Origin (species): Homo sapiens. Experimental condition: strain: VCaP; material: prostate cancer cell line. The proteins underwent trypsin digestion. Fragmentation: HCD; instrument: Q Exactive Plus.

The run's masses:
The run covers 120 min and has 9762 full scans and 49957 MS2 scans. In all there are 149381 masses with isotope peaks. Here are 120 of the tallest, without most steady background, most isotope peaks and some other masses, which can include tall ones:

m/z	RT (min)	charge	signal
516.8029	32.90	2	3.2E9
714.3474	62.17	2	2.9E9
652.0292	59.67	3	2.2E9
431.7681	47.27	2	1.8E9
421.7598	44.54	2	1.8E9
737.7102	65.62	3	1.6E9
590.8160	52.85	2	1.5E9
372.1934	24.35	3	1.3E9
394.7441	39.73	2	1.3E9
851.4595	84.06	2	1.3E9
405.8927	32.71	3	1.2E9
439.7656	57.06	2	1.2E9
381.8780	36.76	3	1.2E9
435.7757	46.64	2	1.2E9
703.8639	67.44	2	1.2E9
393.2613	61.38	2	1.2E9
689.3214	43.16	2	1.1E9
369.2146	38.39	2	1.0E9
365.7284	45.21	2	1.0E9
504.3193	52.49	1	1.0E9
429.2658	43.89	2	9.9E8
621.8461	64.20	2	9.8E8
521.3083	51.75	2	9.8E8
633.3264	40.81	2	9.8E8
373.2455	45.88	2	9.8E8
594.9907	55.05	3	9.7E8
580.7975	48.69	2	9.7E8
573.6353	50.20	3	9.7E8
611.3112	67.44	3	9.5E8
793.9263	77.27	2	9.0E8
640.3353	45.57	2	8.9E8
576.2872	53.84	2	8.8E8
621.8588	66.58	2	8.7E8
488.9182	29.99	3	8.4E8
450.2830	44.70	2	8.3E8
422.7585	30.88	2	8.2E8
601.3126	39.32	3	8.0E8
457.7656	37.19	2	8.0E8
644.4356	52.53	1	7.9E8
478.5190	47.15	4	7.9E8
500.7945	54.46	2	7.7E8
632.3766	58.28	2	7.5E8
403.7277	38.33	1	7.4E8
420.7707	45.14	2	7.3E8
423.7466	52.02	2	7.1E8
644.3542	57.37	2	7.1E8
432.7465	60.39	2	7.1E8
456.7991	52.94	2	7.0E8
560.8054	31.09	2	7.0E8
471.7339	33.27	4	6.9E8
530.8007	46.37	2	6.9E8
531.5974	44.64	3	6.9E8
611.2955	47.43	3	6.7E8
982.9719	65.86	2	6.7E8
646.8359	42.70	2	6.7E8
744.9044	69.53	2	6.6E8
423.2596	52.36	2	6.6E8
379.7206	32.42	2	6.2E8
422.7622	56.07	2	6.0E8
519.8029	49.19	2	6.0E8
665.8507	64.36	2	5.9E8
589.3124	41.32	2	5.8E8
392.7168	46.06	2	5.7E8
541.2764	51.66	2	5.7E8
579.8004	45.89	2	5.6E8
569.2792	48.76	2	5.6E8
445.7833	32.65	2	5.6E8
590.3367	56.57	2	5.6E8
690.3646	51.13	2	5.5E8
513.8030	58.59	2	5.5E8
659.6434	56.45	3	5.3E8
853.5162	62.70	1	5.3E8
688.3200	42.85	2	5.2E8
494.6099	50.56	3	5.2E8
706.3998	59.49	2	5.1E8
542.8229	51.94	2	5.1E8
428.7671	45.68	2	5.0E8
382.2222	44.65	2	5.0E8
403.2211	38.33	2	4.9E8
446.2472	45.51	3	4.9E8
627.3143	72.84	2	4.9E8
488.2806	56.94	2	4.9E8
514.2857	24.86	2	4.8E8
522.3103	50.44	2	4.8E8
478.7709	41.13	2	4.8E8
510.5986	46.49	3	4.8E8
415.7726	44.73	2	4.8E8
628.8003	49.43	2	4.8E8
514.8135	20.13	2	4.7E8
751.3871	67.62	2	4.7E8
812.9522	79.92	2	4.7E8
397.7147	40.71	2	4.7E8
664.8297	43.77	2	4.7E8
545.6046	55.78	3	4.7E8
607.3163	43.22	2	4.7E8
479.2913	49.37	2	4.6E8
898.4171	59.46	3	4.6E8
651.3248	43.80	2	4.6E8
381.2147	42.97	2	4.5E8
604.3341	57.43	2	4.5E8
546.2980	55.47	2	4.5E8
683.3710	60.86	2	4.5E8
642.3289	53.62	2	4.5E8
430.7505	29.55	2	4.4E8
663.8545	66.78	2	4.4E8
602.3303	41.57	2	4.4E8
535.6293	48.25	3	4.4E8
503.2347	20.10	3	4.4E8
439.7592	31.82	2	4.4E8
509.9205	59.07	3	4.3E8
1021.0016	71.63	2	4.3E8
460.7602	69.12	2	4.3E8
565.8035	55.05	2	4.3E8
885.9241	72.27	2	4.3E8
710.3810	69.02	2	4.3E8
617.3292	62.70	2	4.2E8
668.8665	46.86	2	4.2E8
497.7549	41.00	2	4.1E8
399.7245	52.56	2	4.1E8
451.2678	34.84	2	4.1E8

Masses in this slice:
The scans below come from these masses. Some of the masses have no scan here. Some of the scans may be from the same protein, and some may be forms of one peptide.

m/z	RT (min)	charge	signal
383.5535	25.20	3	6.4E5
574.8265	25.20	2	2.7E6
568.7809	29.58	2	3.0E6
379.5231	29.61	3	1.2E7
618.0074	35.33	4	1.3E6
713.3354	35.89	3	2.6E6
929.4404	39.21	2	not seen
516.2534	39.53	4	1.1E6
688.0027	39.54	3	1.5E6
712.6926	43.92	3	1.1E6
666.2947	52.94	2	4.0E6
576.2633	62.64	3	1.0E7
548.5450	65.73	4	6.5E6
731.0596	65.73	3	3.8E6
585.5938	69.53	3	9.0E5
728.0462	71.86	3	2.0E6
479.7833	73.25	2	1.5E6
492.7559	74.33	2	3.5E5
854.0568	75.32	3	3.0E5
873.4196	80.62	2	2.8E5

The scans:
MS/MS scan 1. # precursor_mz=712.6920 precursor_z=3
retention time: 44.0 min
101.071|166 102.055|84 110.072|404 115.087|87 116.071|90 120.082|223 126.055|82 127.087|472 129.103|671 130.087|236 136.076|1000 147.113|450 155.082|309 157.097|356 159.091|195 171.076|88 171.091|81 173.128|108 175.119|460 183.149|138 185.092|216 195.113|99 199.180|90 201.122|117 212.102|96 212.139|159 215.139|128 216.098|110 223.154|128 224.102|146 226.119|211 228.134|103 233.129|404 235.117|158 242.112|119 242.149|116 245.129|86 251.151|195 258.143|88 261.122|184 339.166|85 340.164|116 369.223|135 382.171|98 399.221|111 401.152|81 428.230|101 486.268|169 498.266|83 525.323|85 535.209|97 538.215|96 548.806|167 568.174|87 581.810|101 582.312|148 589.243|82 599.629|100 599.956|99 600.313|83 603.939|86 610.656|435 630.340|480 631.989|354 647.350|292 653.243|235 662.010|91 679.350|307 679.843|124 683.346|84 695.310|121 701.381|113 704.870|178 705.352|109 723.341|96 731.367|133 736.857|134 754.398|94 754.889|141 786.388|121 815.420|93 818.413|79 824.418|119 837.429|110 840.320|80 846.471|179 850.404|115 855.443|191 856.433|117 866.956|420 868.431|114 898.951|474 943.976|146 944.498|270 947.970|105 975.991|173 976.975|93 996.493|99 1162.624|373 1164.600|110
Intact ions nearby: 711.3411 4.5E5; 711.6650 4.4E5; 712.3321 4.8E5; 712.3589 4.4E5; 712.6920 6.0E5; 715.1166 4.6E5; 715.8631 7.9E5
Explained peaks: {"175.119": "y1+", "369.223": "y3+", "525.323": "y4+", "600.313": "y10++", "679.350": "y12++", "736.857": "y13++", "786.388": "y14++", "898.951": "y16++", "631.989": "y17+++", "975.991": "y18++", "683.346": "y19+++", "185.092": "b2+", "242.112": "b3+", "339.166": "b4+", "647.350": "y12-CH4SO++", "754.398": "y14-CH4SO++", "866.956": "y16-CH4SO++", "224.102": "b3-H2O+", "157.097": "a2+", "101.071": "immonium Q", "102.055": "immonium E"}
Peptide: SPGPPQVDGTPTM(ox)SLERPPR with an M+1 precursor, 99%
Protein: Phosphoinositide 3-kinase adapter protein 1 (PIK3AP1, Q6ZUJ8)

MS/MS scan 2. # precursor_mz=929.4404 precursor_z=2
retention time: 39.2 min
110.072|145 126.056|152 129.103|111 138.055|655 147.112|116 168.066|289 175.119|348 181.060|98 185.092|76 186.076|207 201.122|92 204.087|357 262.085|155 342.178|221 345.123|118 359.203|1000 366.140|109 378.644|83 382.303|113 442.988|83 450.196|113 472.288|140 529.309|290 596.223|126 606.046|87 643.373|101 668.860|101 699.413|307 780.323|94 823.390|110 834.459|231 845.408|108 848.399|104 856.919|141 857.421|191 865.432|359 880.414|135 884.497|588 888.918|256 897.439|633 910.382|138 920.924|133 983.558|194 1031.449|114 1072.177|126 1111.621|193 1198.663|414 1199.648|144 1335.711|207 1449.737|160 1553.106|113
Explained peaks: {"175.119": "y1+", "359.203": "y3+", "472.288": "y4+", "529.309": "y5+", "699.413": "y7+", "884.497": "y9+", "983.558": "y10+", "1111.621": "y11+", "1198.663": "y12+", "1335.711": "y13+", "262.085": "b2+", "342.178": "y3-NH3+", "345.123": "b3-CH4SO+", "596.223": "b5-CH4SO+", "910.382": "b8-CH4SO+", "897.439": "parent-CH4SO++", "920.924": "parent-NH3++", "185.092": "int. PS", "110.072": "immonium H"}
Peptide: NM(ox)M(ox)NHSQVGQGIGIPSR, 99%
Protein: CCR4-NOT transcription complex subunit 2 (CNOT2, Q9NZN8)

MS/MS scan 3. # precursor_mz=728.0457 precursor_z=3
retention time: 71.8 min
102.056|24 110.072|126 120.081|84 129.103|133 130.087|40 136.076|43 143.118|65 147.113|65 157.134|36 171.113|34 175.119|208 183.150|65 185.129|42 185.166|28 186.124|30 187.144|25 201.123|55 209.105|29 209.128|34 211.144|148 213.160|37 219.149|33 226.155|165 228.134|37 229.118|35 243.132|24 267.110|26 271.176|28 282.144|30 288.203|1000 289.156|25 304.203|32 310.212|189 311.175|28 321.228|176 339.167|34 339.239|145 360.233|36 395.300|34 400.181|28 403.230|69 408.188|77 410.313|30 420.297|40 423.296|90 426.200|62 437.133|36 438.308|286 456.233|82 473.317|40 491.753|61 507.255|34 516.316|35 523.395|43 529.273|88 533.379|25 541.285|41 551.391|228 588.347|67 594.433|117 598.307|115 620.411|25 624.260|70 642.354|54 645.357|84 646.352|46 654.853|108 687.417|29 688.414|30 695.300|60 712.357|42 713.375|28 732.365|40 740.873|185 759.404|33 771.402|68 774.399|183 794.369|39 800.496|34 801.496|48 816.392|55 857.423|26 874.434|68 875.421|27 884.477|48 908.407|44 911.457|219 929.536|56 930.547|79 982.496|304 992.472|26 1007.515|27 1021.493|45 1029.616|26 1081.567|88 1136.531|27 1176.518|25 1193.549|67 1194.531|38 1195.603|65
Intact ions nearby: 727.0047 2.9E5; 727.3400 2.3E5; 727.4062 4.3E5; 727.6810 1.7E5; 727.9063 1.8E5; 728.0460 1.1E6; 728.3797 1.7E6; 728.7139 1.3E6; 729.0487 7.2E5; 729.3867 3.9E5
Explained peaks: {"175.119": "y1+", "288.203": "y2+", "403.230": "y3+", "516.316": "y4+", "645.357": "y5+", "774.399": "y6+", "911.457": "y7+", "456.233": "y7++", "982.496": "y8+", "491.753": "y8++", "1081.567": "y9+", "541.285": "y9++", "1195.603": "y10+", "598.307": "y10++", "654.853": "y11++", "712.357": "y12++", "740.873": "y13++", "226.155": "b2+", "339.239": "b3+", "438.308": "b4+", "551.391": "b5+", "759.404": "b7+", "874.434": "b8+", "271.176": "y2-NH3+", "732.365": "y13-NH3++", "209.128": "b2-NH3+", "321.228": "b3-H2O+", "420.297": "b4-H2O+", "211.144": "b4-NH3++", "533.379": "b5-H2O+", "410.313": "a4+", "523.395": "a5+", "143.118": "int. VA-CO", "171.113": "int. VA", "185.166": "int. LV-CO", "201.123": "int. DL-CO", "209.105": "int. AH", "213.160": "int. LV", "228.134": "int. LN", "229.118": "int. DL", "243.132": "int. EI", "267.110": "int. HE", "310.212": "int. PLV", "400.181": "int. GDLN", "423.296": "int. PLVL", "437.133": "int. LC(triox)GD", "102.056": "immonium E", "110.072": "immonium H"}
Peptide: KPLVLC(triox)GDLNVAHEEIDLR, 90%
Protein: DNA repair nuclease/redox regulator APEX1 (APEX1, P27695)

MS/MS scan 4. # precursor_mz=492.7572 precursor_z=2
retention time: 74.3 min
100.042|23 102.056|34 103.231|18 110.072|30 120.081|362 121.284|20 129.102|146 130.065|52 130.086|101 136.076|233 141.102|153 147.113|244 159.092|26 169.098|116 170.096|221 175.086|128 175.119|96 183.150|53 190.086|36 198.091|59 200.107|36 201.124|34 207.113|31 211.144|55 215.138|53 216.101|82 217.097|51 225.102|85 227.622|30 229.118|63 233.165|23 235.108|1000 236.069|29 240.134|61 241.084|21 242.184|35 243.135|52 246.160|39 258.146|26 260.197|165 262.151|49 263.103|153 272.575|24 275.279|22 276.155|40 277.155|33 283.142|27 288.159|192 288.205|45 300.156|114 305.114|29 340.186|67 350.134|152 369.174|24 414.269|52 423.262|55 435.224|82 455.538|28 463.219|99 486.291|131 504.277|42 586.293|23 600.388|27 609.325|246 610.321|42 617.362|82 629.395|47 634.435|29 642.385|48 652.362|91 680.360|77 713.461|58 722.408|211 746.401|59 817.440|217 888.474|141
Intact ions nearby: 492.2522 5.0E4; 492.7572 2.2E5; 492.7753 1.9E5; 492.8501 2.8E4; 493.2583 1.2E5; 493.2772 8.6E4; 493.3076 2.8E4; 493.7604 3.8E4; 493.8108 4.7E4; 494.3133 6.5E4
Explained peaks: {"147.113": "y1+", "260.197": "y2+", "423.262": "y3+", "609.325": "y5+", "722.408": "y6+", "263.103": "b2+", "129.102": "y1-H2O+", "130.086": "y1-NH3+", "235.108": "a2+", "300.156": "int. IDA", "350.134": "int. DAY", "463.219": "int. IDAY", "120.081": "immonium F", "136.076": "immonium Y"}
Peptide: DFIDAYLK, 95%
Protein: Cytochrome P450 2J2 (CYP2J2, P51589)

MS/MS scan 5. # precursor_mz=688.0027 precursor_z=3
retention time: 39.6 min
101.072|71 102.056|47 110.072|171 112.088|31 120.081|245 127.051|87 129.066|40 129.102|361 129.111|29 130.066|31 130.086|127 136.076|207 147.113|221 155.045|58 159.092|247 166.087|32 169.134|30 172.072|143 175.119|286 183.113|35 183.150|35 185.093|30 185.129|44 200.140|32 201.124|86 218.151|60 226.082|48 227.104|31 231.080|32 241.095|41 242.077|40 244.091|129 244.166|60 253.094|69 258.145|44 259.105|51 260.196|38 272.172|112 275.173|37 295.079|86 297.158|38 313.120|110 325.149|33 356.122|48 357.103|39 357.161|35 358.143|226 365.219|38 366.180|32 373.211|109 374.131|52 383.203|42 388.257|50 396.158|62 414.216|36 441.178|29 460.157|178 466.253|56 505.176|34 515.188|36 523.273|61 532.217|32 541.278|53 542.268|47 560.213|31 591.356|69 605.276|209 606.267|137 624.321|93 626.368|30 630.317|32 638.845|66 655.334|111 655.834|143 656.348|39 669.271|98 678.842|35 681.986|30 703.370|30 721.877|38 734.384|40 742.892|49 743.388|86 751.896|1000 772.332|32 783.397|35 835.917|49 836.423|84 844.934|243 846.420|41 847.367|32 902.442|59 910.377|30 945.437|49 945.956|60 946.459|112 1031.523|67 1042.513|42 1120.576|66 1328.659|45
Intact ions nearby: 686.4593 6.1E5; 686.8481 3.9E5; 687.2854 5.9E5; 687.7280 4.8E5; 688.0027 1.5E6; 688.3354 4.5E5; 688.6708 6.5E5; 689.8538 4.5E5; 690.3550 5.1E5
Explained peaks: {"175.119": "y1+", "466.253": "y4+", "523.273": "y5+", "624.321": "y6+", "1120.576": "y11+", "638.845": "y12++", "703.370": "y13++", "751.896": "y14++", "844.934": "y15++", "902.442": "y16++", "945.956": "y17++", "172.072": "b2+", "259.105": "b3+", "374.131": "b4+", "560.213": "b5+", "742.892": "y14-H2O++", "743.388": "y14-NH3++", "836.423": "y15-NH3++", "155.045": "b2-NH3+", "241.095": "b3-H2O+", "242.077": "b3-NH3+", "356.122": "b4-H2O+", "357.103": "b4-NH3+", "532.217": "a5+", "227.104": "int. PE", "383.203": "int. PER", "101.072": "immonium Q", "102.056": "immonium E", "110.072": "immonium H", "112.088": "immonium R-NH3", "159.092": "immonium W", "946.459": "y17++ 13C"}
Peptide: GNSDWPERPGLTQTGPGHR, 99%
Protein: Ankyrin repeat domain-containing protein 27 (ANKRD27, Q96NW4)

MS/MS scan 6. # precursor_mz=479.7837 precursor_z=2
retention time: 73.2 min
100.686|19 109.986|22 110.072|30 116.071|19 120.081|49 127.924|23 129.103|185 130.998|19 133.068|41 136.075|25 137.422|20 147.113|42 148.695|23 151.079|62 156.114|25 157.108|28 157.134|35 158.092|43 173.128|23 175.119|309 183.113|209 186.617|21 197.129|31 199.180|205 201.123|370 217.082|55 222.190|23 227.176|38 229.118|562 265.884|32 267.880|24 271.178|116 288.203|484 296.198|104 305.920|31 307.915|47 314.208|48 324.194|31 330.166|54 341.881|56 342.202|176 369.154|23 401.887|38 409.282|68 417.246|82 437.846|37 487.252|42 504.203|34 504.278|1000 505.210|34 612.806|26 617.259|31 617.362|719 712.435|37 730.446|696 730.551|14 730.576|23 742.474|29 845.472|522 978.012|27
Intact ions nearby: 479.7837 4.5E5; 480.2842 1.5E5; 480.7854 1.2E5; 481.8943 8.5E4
Explained peaks: {"175.119": "y1+", "288.203": "y2+", "417.246": "y3+", "504.278": "y4+", "617.362": "y5+", "730.446": "y6+", "845.472": "y7+", "229.118": "b2+", "342.202": "b3+", "157.108": "y1-H2O+", "158.092": "y1-NH3+", "271.178": "y2-NH3+", "487.252": "y4-NH3+", "712.435": "y6-H2O+", "324.194": "b3-H2O+", "201.123": "a2+", "314.208": "a3+", "199.180": "int. LI-CO", "217.082": "int. SE", "227.176": "int. LI", "330.166": "int. ISE"}
Peptide: LDLISELR, 99%
Protein: WASH complex subunit 4 (WASHC4, Q2M389)

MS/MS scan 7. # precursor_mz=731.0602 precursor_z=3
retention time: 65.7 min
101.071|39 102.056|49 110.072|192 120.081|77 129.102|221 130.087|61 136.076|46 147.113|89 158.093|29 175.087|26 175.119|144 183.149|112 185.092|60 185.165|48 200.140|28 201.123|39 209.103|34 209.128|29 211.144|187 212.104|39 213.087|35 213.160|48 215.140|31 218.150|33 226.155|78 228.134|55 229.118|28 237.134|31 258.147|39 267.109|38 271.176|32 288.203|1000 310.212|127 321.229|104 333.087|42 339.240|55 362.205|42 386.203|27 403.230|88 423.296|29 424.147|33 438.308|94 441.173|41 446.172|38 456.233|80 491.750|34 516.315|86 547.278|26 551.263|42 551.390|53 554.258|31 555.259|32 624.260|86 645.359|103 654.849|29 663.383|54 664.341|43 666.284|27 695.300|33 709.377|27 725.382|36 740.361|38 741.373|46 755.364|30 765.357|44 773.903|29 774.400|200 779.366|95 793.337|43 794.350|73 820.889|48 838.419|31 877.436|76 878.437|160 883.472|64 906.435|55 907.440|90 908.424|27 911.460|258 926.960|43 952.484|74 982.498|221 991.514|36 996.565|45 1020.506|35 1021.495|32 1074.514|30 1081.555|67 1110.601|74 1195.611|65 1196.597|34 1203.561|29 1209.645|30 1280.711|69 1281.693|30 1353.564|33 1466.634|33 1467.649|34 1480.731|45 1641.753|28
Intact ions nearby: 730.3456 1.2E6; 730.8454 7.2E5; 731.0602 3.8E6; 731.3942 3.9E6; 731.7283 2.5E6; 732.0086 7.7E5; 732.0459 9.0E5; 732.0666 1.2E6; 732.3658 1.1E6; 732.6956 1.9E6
Relative to scan 3, this peptide measures about 9.04 Da heavier. Recurring here: that scan's y6+, y7+, y7++, y8+, y8++, y9+, y10+ and y11++. Moved by the same mass: scan 3's b8+ to 883.472.
Explained peaks: {"175.119": "y1+", "288.203": "y2+", "403.230": "y3+", "516.315": "y4+", "645.359": "y5+", "774.400": "y6+", "911.460": "y7+", "456.233": "y7++", "982.498": "y8+", "491.750": "y8++", "1081.555": "y9+", "1195.611": "y10+", "654.849": "y11++", "1480.731": "y13+", "820.889": "y14++", "877.436": "y15++", "926.960": "y16++", "226.155": "b2+", "339.240": "b3+", "438.308": "b4+", "551.390": "b5+", "883.472": "b8+", "996.565": "b9+", "1110.601": "b10+", "1280.711": "b12+", "709.377": "b13++", "773.903": "b14++", "838.419": "b15++", "952.484": "b17++", "158.093": "y1-NH3+", "271.176": "y2-NH3+", "386.203": "y3-NH3+", "209.128": "b2-NH3+", "321.229": "b3-H2O+", "211.144": "b4-NH3++", "725.382": "parent-NH3+++", "185.165": "int. LV-CO", "200.140": "int. LN-CO", "201.123": "int. DL-CO", "209.103": "int. AH", "213.160": "int. LV", "228.134": "int. LN", "229.118": "int. DL", "267.109": "int. HE", "310.212": "int. PLV", "333.087": "int. C(cam)GD", "423.296": "int. PLVL", "446.172": "int. LC(cam)GD", "102.056": "immonium E", "110.072": "immonium H"}
Peptide: KPLVLC(cam)GDLNVAHEEIDLR, 99%
Protein: DNA repair nuclease/redox regulator APEX1 (APEX1, P27695)

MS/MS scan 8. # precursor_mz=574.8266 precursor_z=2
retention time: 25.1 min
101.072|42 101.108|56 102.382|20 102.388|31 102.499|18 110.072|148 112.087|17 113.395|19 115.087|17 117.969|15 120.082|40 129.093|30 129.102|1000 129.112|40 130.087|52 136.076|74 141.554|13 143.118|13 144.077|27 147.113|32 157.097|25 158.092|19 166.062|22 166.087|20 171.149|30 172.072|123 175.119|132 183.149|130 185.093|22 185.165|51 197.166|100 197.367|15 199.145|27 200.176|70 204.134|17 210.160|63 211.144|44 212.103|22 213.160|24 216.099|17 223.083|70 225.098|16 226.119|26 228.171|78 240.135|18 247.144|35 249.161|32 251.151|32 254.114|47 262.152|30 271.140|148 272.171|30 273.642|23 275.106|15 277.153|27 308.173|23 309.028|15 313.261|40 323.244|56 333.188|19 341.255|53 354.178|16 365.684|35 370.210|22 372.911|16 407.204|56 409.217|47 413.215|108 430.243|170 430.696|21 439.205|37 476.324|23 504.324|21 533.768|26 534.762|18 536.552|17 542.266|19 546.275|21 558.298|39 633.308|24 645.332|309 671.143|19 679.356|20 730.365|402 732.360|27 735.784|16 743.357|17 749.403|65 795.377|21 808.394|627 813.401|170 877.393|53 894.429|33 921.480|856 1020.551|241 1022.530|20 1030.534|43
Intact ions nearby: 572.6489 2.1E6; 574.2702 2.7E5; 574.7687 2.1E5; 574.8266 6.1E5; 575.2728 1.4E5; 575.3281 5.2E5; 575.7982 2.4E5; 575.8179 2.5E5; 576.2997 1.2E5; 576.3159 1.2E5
Explained peaks: {"175.119": "y1+", "333.188": "y3+", "430.243": "y4+", "558.298": "y5+", "645.332": "y6+", "808.394": "y7+", "921.480": "y8+", "1020.551": "y9+", "228.171": "b2+", "341.255": "b3+", "504.324": "b4+", "158.092": "y1-NH3+", "413.215": "y4-NH3+", "271.140": "y5-NH3++", "210.160": "b2-H2O+", "211.144": "b2-NH3+", "323.244": "b3-H2O+", "101.108": "a1+", "200.176": "a2+", "313.261": "a3+", "476.324": "a4+", "157.097": "int. PS-CO", "185.093": "int. PS", "185.165": "int. VI-CO", "213.160": "int. VI", "216.099": "int. SQ", "226.119": "int. QP", "249.161": "int. IY-CO", "277.153": "int. IY", "101.072": "immonium Q", "112.087": "immonium R-NH3", "129.112": "immonium R", "136.076": "immonium Y"}
Peptide: KVIYSQPSAR, 99%
Protein: Junctional adhesion molecule A (F11R, Q9Y624)
Probable second peptide in the scan: NGVM(ox)PSHFSR/2 at m/z 574.27, with b2+ 172.072, y2+ 262.152, y3+ 409.217, y4+ 546.275, y5+ 633.308, y6+ 730.365, y7+ 877.393

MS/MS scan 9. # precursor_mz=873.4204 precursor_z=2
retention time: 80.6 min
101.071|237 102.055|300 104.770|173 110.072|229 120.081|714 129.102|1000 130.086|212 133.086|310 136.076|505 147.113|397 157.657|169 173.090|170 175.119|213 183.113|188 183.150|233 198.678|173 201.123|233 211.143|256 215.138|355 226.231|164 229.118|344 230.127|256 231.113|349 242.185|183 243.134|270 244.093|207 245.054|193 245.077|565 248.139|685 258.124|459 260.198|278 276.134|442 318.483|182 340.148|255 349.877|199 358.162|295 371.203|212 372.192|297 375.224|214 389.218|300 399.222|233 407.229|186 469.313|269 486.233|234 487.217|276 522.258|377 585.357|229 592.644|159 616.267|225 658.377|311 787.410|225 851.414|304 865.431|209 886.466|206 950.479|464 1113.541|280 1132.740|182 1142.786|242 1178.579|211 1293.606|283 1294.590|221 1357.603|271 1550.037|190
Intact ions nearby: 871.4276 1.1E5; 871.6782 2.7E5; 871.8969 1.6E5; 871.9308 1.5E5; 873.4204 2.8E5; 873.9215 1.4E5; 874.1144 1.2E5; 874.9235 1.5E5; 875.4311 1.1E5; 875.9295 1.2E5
Explained peaks: {"147.113": "y1+", "260.198": "y2+", "407.229": "y3+", "522.258": "y4+", "851.414": "y7+", "950.479": "y8+", "1113.541": "y9+", "1357.603": "y11+", "276.134": "b2+", "389.218": "b3+", "129.102": "y1-H2O+", "130.086": "y1-NH3+", "242.185": "y2-H2O+", "658.377": "y6-CH4SO+", "258.124": "b2-H2O+", "371.203": "b3-H2O+", "372.192": "b3-NH3+", "486.233": "b4-H2O+", "487.217": "b4-NH3+", "616.267": "b5-NH3+", "101.071": "a1+", "248.139": "a2+", "183.113": "int. TV-H2O", "201.123": "int. TV", "229.118": "int. ID", "245.077": "int. DE", "340.148": "int. IDE-H2O", "358.162": "int. IDE", "102.055": "immonium E", "120.081": "immonium F", "136.076": "immonium Y"}
Peptide: QFIDEYVETVDM(ox)LK, 99%
Protein: Phosphoinositide 3-kinase adapter protein 1 (PIK3AP1, Q6ZUJ8)

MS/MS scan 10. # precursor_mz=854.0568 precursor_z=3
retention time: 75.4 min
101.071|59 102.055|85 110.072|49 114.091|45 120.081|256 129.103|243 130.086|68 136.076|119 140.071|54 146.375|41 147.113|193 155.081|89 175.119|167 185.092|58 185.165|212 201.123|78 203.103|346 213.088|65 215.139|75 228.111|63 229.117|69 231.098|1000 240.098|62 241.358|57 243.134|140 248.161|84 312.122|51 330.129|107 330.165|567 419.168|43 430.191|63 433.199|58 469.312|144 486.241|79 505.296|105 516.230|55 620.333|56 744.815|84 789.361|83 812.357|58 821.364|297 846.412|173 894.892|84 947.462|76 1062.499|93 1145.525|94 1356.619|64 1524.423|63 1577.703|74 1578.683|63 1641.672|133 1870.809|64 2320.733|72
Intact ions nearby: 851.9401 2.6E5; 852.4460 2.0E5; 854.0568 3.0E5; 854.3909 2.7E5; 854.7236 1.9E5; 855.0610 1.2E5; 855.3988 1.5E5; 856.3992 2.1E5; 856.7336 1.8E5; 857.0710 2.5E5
Explained peaks: {"147.113": "y1+", "248.161": "y2+", "505.296": "y4+", "620.333": "y5+", "846.412": "y7+", "947.462": "y8+", "1062.499": "y9+", "1356.619": "y11+", "821.364": "y14++", "894.892": "y15++", "231.098": "b2+", "330.165": "b3+", "129.103": "y1-H2O+", "130.086": "y1-NH3+", "1145.525": "y10-CH4SO+", "789.361": "y14-CH4SO++", "812.357": "y14-H2O++", "213.088": "b2-H2O+", "203.103": "a2+", "155.081": "int. PG", "201.123": "int. EV-CO", "215.139": "int. IE-CO", "229.117": "int. EV", "243.134": "int. IE", "312.122": "int. EEA-H2O", "330.129": "int. EEA", "102.055": "immonium E", "120.081": "immonium F"}
Peptide: TEVIEEAFPGMFM(ox)DTPEDEKTK, 80%; TEVIEEAFPGM(ox)FMDTPEDEKTK, 15%
Protein: Mediator of RNA polymerase II transcription subunit 23 (MED23, Q9ULK4)

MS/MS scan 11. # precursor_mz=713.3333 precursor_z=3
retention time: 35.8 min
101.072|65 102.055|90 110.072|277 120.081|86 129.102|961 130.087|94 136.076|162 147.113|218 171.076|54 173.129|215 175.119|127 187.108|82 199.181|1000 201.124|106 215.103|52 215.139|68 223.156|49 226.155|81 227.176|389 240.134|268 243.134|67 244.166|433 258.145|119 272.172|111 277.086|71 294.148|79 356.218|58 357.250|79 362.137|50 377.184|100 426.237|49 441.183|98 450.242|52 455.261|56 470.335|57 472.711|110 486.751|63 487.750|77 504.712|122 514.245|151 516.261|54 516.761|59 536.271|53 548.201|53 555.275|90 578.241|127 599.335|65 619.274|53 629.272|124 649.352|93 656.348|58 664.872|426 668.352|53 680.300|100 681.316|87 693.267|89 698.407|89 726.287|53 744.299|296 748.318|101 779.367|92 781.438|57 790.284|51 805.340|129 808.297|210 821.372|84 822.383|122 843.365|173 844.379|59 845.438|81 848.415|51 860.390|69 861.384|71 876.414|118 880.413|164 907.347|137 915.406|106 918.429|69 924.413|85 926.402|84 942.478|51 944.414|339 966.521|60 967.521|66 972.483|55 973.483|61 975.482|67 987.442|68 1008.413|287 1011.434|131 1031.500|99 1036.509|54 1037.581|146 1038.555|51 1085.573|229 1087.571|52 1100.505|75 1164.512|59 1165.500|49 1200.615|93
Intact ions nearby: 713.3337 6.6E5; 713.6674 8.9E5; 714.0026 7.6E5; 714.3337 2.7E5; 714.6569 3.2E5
Explained peaks: {"147.113": "y1+", "441.183": "y3+", "578.241": "y4+", "693.267": "y5+", "808.297": "y6+", "1008.413": "y8+", "504.712": "y8++", "1164.512": "y10+", "227.176": "b2+", "356.218": "b3+", "599.335": "b5+", "698.407": "b6+", "845.438": "b7+", "487.750": "b8++", "1031.500": "b9+", "516.261": "b9++", "129.102": "y1-H2O+", "130.087": "y1-NH3+", "790.284": "y6-H2O+", "987.442": "b17-H2O++", "199.181": "a2+", "240.134": "int. GVT-H2O", "258.145": "int. GVT", "362.137": "int. DVM(ox)", "102.055": "immonium E", "110.072": "immonium H", "516.761": "b9++ 13C"}
Peptide: IIEKDVM(ox)EGVTVDDHMM(diox)K, 45%; IIEKDVM(ox)EGVTVDDHM(diox)MK, 45%
Protein: DBIRD complex subunit ZNF326 (ZNF326, Q5BKZ1)

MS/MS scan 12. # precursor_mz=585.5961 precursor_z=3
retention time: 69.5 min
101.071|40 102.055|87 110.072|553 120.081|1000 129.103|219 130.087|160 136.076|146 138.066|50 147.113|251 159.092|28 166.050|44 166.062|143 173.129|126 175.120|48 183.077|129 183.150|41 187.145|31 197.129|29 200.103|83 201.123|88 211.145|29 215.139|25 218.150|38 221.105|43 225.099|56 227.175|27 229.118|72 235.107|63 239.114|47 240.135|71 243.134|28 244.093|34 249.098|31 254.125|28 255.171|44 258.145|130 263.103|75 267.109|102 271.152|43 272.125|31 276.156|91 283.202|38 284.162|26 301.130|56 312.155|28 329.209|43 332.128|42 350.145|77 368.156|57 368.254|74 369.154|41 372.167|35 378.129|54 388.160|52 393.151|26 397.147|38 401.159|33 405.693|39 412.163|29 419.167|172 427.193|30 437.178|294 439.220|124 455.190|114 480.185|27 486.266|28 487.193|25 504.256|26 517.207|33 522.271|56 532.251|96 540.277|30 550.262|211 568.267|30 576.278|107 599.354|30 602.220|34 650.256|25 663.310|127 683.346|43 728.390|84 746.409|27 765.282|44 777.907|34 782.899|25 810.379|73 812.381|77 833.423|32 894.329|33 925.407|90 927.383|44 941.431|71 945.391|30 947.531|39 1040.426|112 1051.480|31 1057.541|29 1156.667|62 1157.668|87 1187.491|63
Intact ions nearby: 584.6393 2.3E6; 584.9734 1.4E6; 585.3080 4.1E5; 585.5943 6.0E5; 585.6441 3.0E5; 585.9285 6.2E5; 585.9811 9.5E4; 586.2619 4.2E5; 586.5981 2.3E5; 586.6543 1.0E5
Explained peaks: {"147.113": "y1+", "276.156": "y2+", "439.220": "y3+", "576.278": "y4+", "663.310": "y5+", "810.379": "y6+", "405.693": "y6++", "925.407": "y7+", "1040.426": "y8+", "1187.491": "y9+", "166.062": "b1+", "267.109": "b2+", "368.156": "b3+", "455.190": "b4+", "568.267": "b5+", "945.391": "b8+", "129.103": "y1-H2O+", "130.087": "y1-NH3+", "258.145": "y2-H2O+", "249.098": "b2-H2O+", "350.145": "b3-H2O+", "437.178": "b4-H2O+", "550.262": "b5-H2O+", "927.383": "b8-H2O+", "138.066": "a1+", "239.114": "a2+", "427.193": "a4+", "540.277": "a5+", "173.129": "int. SI-CO", "201.123": "int. SI", "225.099": "int. SH", "235.107": "int. FS", "263.103": "int. FD", "301.130": "int. HY", "372.167": "int. FSH", "378.129": "int. FDD", "388.160": "int. SHY", "487.193": "int. DFSH", "517.207": "int. SHYE", "102.055": "immonium E", "110.072": "immonium H", "120.081": "immonium F", "136.076": "immonium Y"}
Peptide: (fo)-HTTSIFDDFSHYEK, 90%
Protein: YTH domain-containing family protein 2 (YTHDF2, Q9Y5A9)

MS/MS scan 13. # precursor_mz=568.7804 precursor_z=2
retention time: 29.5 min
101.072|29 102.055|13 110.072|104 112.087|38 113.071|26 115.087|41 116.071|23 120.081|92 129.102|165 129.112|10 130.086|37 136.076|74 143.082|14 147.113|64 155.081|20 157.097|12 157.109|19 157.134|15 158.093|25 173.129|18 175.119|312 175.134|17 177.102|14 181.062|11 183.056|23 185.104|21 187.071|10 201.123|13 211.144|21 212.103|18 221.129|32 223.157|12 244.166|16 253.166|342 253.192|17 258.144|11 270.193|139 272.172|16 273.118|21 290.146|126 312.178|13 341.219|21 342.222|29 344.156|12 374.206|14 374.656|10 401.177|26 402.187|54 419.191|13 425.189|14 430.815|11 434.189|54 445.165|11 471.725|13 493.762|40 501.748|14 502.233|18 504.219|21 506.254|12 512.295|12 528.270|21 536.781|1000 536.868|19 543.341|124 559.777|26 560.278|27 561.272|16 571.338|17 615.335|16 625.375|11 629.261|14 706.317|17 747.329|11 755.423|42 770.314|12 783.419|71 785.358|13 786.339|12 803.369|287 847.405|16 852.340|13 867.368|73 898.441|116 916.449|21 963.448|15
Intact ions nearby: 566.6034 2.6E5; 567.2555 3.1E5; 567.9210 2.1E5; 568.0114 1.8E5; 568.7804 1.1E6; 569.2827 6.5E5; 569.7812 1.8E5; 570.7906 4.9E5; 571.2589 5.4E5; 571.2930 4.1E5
Explained peaks: {"175.119": "y1+", "290.146": "y2+", "419.191": "y3+", "770.314": "y6+", "867.368": "y7+", "434.189": "y7++", "270.193": "b2+", "571.338": "b5+", "157.109": "y1-H2O+", "158.093": "y1-NH3+", "273.118": "y2-NH3+", "401.177": "y3-H2O+", "706.317": "y6-CH4SO+", "803.369": "y7-CH4SO+", "402.187": "y7-CH4SO++", "253.166": "b2-NH3+", "783.419": "b7-CH4SO+", "898.441": "b8-CH4SO+", "543.341": "a5+", "536.781": "parent-CH4SO++", "559.777": "parent-H2O++", "102.055": "immonium E", "112.087": "immonium R-NH3", "120.081": "immonium F", "129.112": "immonium R", "560.278": "parent-H2O++ 13C"}
Peptide: LRPGFM(ox)EDR, 99%
Protein: DBIRD complex subunit ZNF326 (ZNF326, Q5BKZ1)

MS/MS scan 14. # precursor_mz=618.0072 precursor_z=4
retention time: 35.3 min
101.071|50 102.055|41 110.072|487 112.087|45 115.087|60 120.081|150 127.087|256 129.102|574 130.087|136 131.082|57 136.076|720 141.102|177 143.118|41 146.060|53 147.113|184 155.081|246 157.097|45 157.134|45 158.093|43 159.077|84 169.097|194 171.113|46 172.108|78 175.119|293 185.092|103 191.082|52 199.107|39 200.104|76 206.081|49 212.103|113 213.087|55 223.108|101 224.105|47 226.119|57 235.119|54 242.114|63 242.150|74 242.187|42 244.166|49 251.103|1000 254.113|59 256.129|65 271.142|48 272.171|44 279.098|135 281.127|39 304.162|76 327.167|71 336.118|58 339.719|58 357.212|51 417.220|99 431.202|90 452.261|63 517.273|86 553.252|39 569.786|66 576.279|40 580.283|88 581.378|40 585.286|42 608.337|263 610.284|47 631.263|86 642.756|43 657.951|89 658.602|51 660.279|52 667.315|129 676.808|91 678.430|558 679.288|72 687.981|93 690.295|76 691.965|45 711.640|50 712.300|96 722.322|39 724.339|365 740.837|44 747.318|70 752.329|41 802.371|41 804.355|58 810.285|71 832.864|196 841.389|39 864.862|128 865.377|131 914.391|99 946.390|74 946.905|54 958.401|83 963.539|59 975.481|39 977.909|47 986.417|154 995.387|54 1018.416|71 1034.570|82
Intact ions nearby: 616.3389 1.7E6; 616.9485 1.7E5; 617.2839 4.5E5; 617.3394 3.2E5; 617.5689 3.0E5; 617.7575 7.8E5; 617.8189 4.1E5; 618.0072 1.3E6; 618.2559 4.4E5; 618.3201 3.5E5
Explained peaks: {"175.119": "y1+", "417.220": "y4+", "580.283": "y5+", "667.315": "y6+", "724.339": "y7+", "431.202": "y8++", "676.808": "y12++", "864.862": "y16++", "946.390": "y17++", "631.263": "y17+++", "660.279": "y18+++", "1018.416": "y19++", "679.288": "y19+++", "711.640": "y20+++", "279.098": "b2+", "336.118": "b3+", "158.093": "y1-NH3+", "832.864": "y16-CH4SO++", "914.391": "y17-CH4SO++", "986.417": "y19-CH4SO++", "251.103": "a2+", "212.103": "int. GPG", "224.105": "int. PGS-H2O", "242.114": "int. PGS", "101.071": "immonium Q", "110.072": "immonium H", "112.087": "immonium R-NH3", "136.076": "immonium Y"}
Peptide: DYGPGSYGGM(ox)DRDYGHGSYGGQR with an M+1 precursor, 99%
Protein: DBIRD complex subunit ZNF326 (ZNF326, Q5BKZ1)

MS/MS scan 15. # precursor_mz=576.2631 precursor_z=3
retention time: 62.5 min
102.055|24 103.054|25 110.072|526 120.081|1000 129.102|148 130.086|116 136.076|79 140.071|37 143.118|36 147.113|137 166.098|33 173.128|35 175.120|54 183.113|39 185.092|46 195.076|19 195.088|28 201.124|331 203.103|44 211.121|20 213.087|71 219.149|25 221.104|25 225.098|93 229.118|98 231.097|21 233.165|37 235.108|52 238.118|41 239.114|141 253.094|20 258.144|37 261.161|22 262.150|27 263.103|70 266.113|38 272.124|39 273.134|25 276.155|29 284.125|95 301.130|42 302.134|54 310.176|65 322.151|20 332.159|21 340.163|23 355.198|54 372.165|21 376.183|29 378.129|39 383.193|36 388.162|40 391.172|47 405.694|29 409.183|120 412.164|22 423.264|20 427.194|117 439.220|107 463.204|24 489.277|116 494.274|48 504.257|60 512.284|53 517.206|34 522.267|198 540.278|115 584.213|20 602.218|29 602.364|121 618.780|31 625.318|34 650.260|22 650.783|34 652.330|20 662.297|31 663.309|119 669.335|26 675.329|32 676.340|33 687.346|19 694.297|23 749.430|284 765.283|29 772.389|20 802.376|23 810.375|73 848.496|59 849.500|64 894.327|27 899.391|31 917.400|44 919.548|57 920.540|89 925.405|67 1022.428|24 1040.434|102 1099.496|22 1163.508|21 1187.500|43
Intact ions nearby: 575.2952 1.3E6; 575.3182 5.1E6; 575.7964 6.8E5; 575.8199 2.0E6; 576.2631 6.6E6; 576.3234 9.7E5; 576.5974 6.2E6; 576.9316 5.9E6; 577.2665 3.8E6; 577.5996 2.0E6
Relative to scan 12, this peptide measures about 28.00 Da lighter. Shared peaks include that scan's y2+, y3+, y5+, y6+, y6++, y7+, y8+ and y9+. Moved by the same mass: scan 12's b2+ to 239.114, b3+ to 340.163, b4+ to 427.194, b5+ to 540.278, b8+ to 917.400.
Explained peaks: {"147.113": "y1+", "276.155": "y2+", "439.220": "y3+", "663.309": "y5+", "332.159": "y5++", "810.375": "y6+", "405.694": "y6++", "925.405": "y7+", "463.204": "y7++", "1040.434": "y8+", "1187.500": "y9+", "239.114": "b2+", "340.163": "b3+", "427.194": "b4+", "540.278": "b5+", "687.346": "b6+", "802.376": "b7+", "917.400": "b8+", "129.102": "y1-H2O+", "130.086": "y1-NH3+", "258.144": "y2-H2O+", "1022.428": "y8-H2O+", "221.104": "b2-H2O+", "322.151": "b3-H2O+", "409.183": "b4-H2O+", "522.267": "b5-H2O+", "669.335": "b6-H2O+", "899.391": "b8-H2O+", "211.121": "a2+", "512.284": "a5+", "173.128": "int. SI-CO", "183.113": "int. SI-H2O", "185.092": "int. TT-H2O", "201.124": "int. SI", "203.103": "int. TT", "225.098": "int. SH", "233.165": "int. IF-CO", "235.108": "int. FS", "261.161": "int. IF", "263.103": "int. FD", "273.134": "int. HY-CO", "301.130": "int. HY", "372.165": "int. FSH", "378.129": "int. FDD", "388.162": "int. SHY", "517.206": "int. SHYE", "102.055": "immonium E", "110.072": "immonium H", "120.081": "immonium F", "136.076": "immonium Y"}
Peptide: HTTSIFDDFSHYEK, 99%
Protein: YTH domain-containing family protein 2 (YTHDF2, Q9Y5A9)
Probable second peptide in the scan: ETAVFINISR/2 at m/z 575.32, with y1+ 175.120, b2+ 231.097, y2+ 262.150, b3+ 302.134, y4+ 489.277, y5+ 602.364, y6+ 749.430, y7+ 848.496

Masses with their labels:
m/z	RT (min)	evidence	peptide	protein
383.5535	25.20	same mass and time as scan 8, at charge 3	KVIYSQPSAR	F11R
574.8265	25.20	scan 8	KVIYSQPSAR	F11R
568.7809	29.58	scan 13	LRPGFM(ox)EDR	ZNF326
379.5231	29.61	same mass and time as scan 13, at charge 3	LRPGFM(ox)EDR	ZNF326
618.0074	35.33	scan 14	DYGPGSYGGM(ox)DRDYGHGSYGGQR with an M+1 precursor	ZNF326
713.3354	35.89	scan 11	IIEKDVM(ox)EGVTVDDHMM(diox)K (site uncertain)	ZNF326
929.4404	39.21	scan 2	NM(ox)M(ox)NHSQVGQGIGIPSR	CNOT2
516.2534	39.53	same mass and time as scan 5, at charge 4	GNSDWPERPGLTQTGPGHR	ANKRD27
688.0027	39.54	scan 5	GNSDWPERPGLTQTGPGHR	ANKRD27
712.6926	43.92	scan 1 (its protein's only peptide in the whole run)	SPGPPQVDGTPTM(ox)SLERPPR with an M+1 precursor	PIK3AP1 (rests on one peptide)
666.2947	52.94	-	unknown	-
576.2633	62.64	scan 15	HTTSIFDDFSHYEK	YTHDF2
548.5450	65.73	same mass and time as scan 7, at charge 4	KPLVLC(cam)GDLNVAHEEIDLR	APEX1
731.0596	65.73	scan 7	KPLVLC(cam)GDLNVAHEEIDLR	APEX1
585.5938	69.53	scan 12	(fo)-HTTSIFDDFSHYEK	YTHDF2
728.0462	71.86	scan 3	KPLVLC(triox)GDLNVAHEEIDLR	APEX1
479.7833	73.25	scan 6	LDLISELR	WASHC4
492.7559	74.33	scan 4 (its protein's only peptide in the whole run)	DFIDAYLK	CYP2J2 (rests on one peptide)
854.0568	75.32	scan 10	TEVIEEAFPGMFM(ox)DTPEDEKTK (site uncertain)	MED23
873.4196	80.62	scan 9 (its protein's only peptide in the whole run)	QFIDEYVETVDM(ox)LK	PIK3AP1 (rests on one peptide)

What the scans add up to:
- Scans 1 and 9: 2 peptides of Phosphoinositide 3-kinase adapter protein 1 (PIK3AP1, Q6ZUJ8). These scans cover residues 389-402 and 759-778 of its 805 residues.
- Scans 11, 13 and 14: 3 peptides of DBIRD complex subunit ZNF326 (ZNF326, Q5BKZ1). These scans cover residues 25-47, 141-149 and 384-401 of its 582 residues.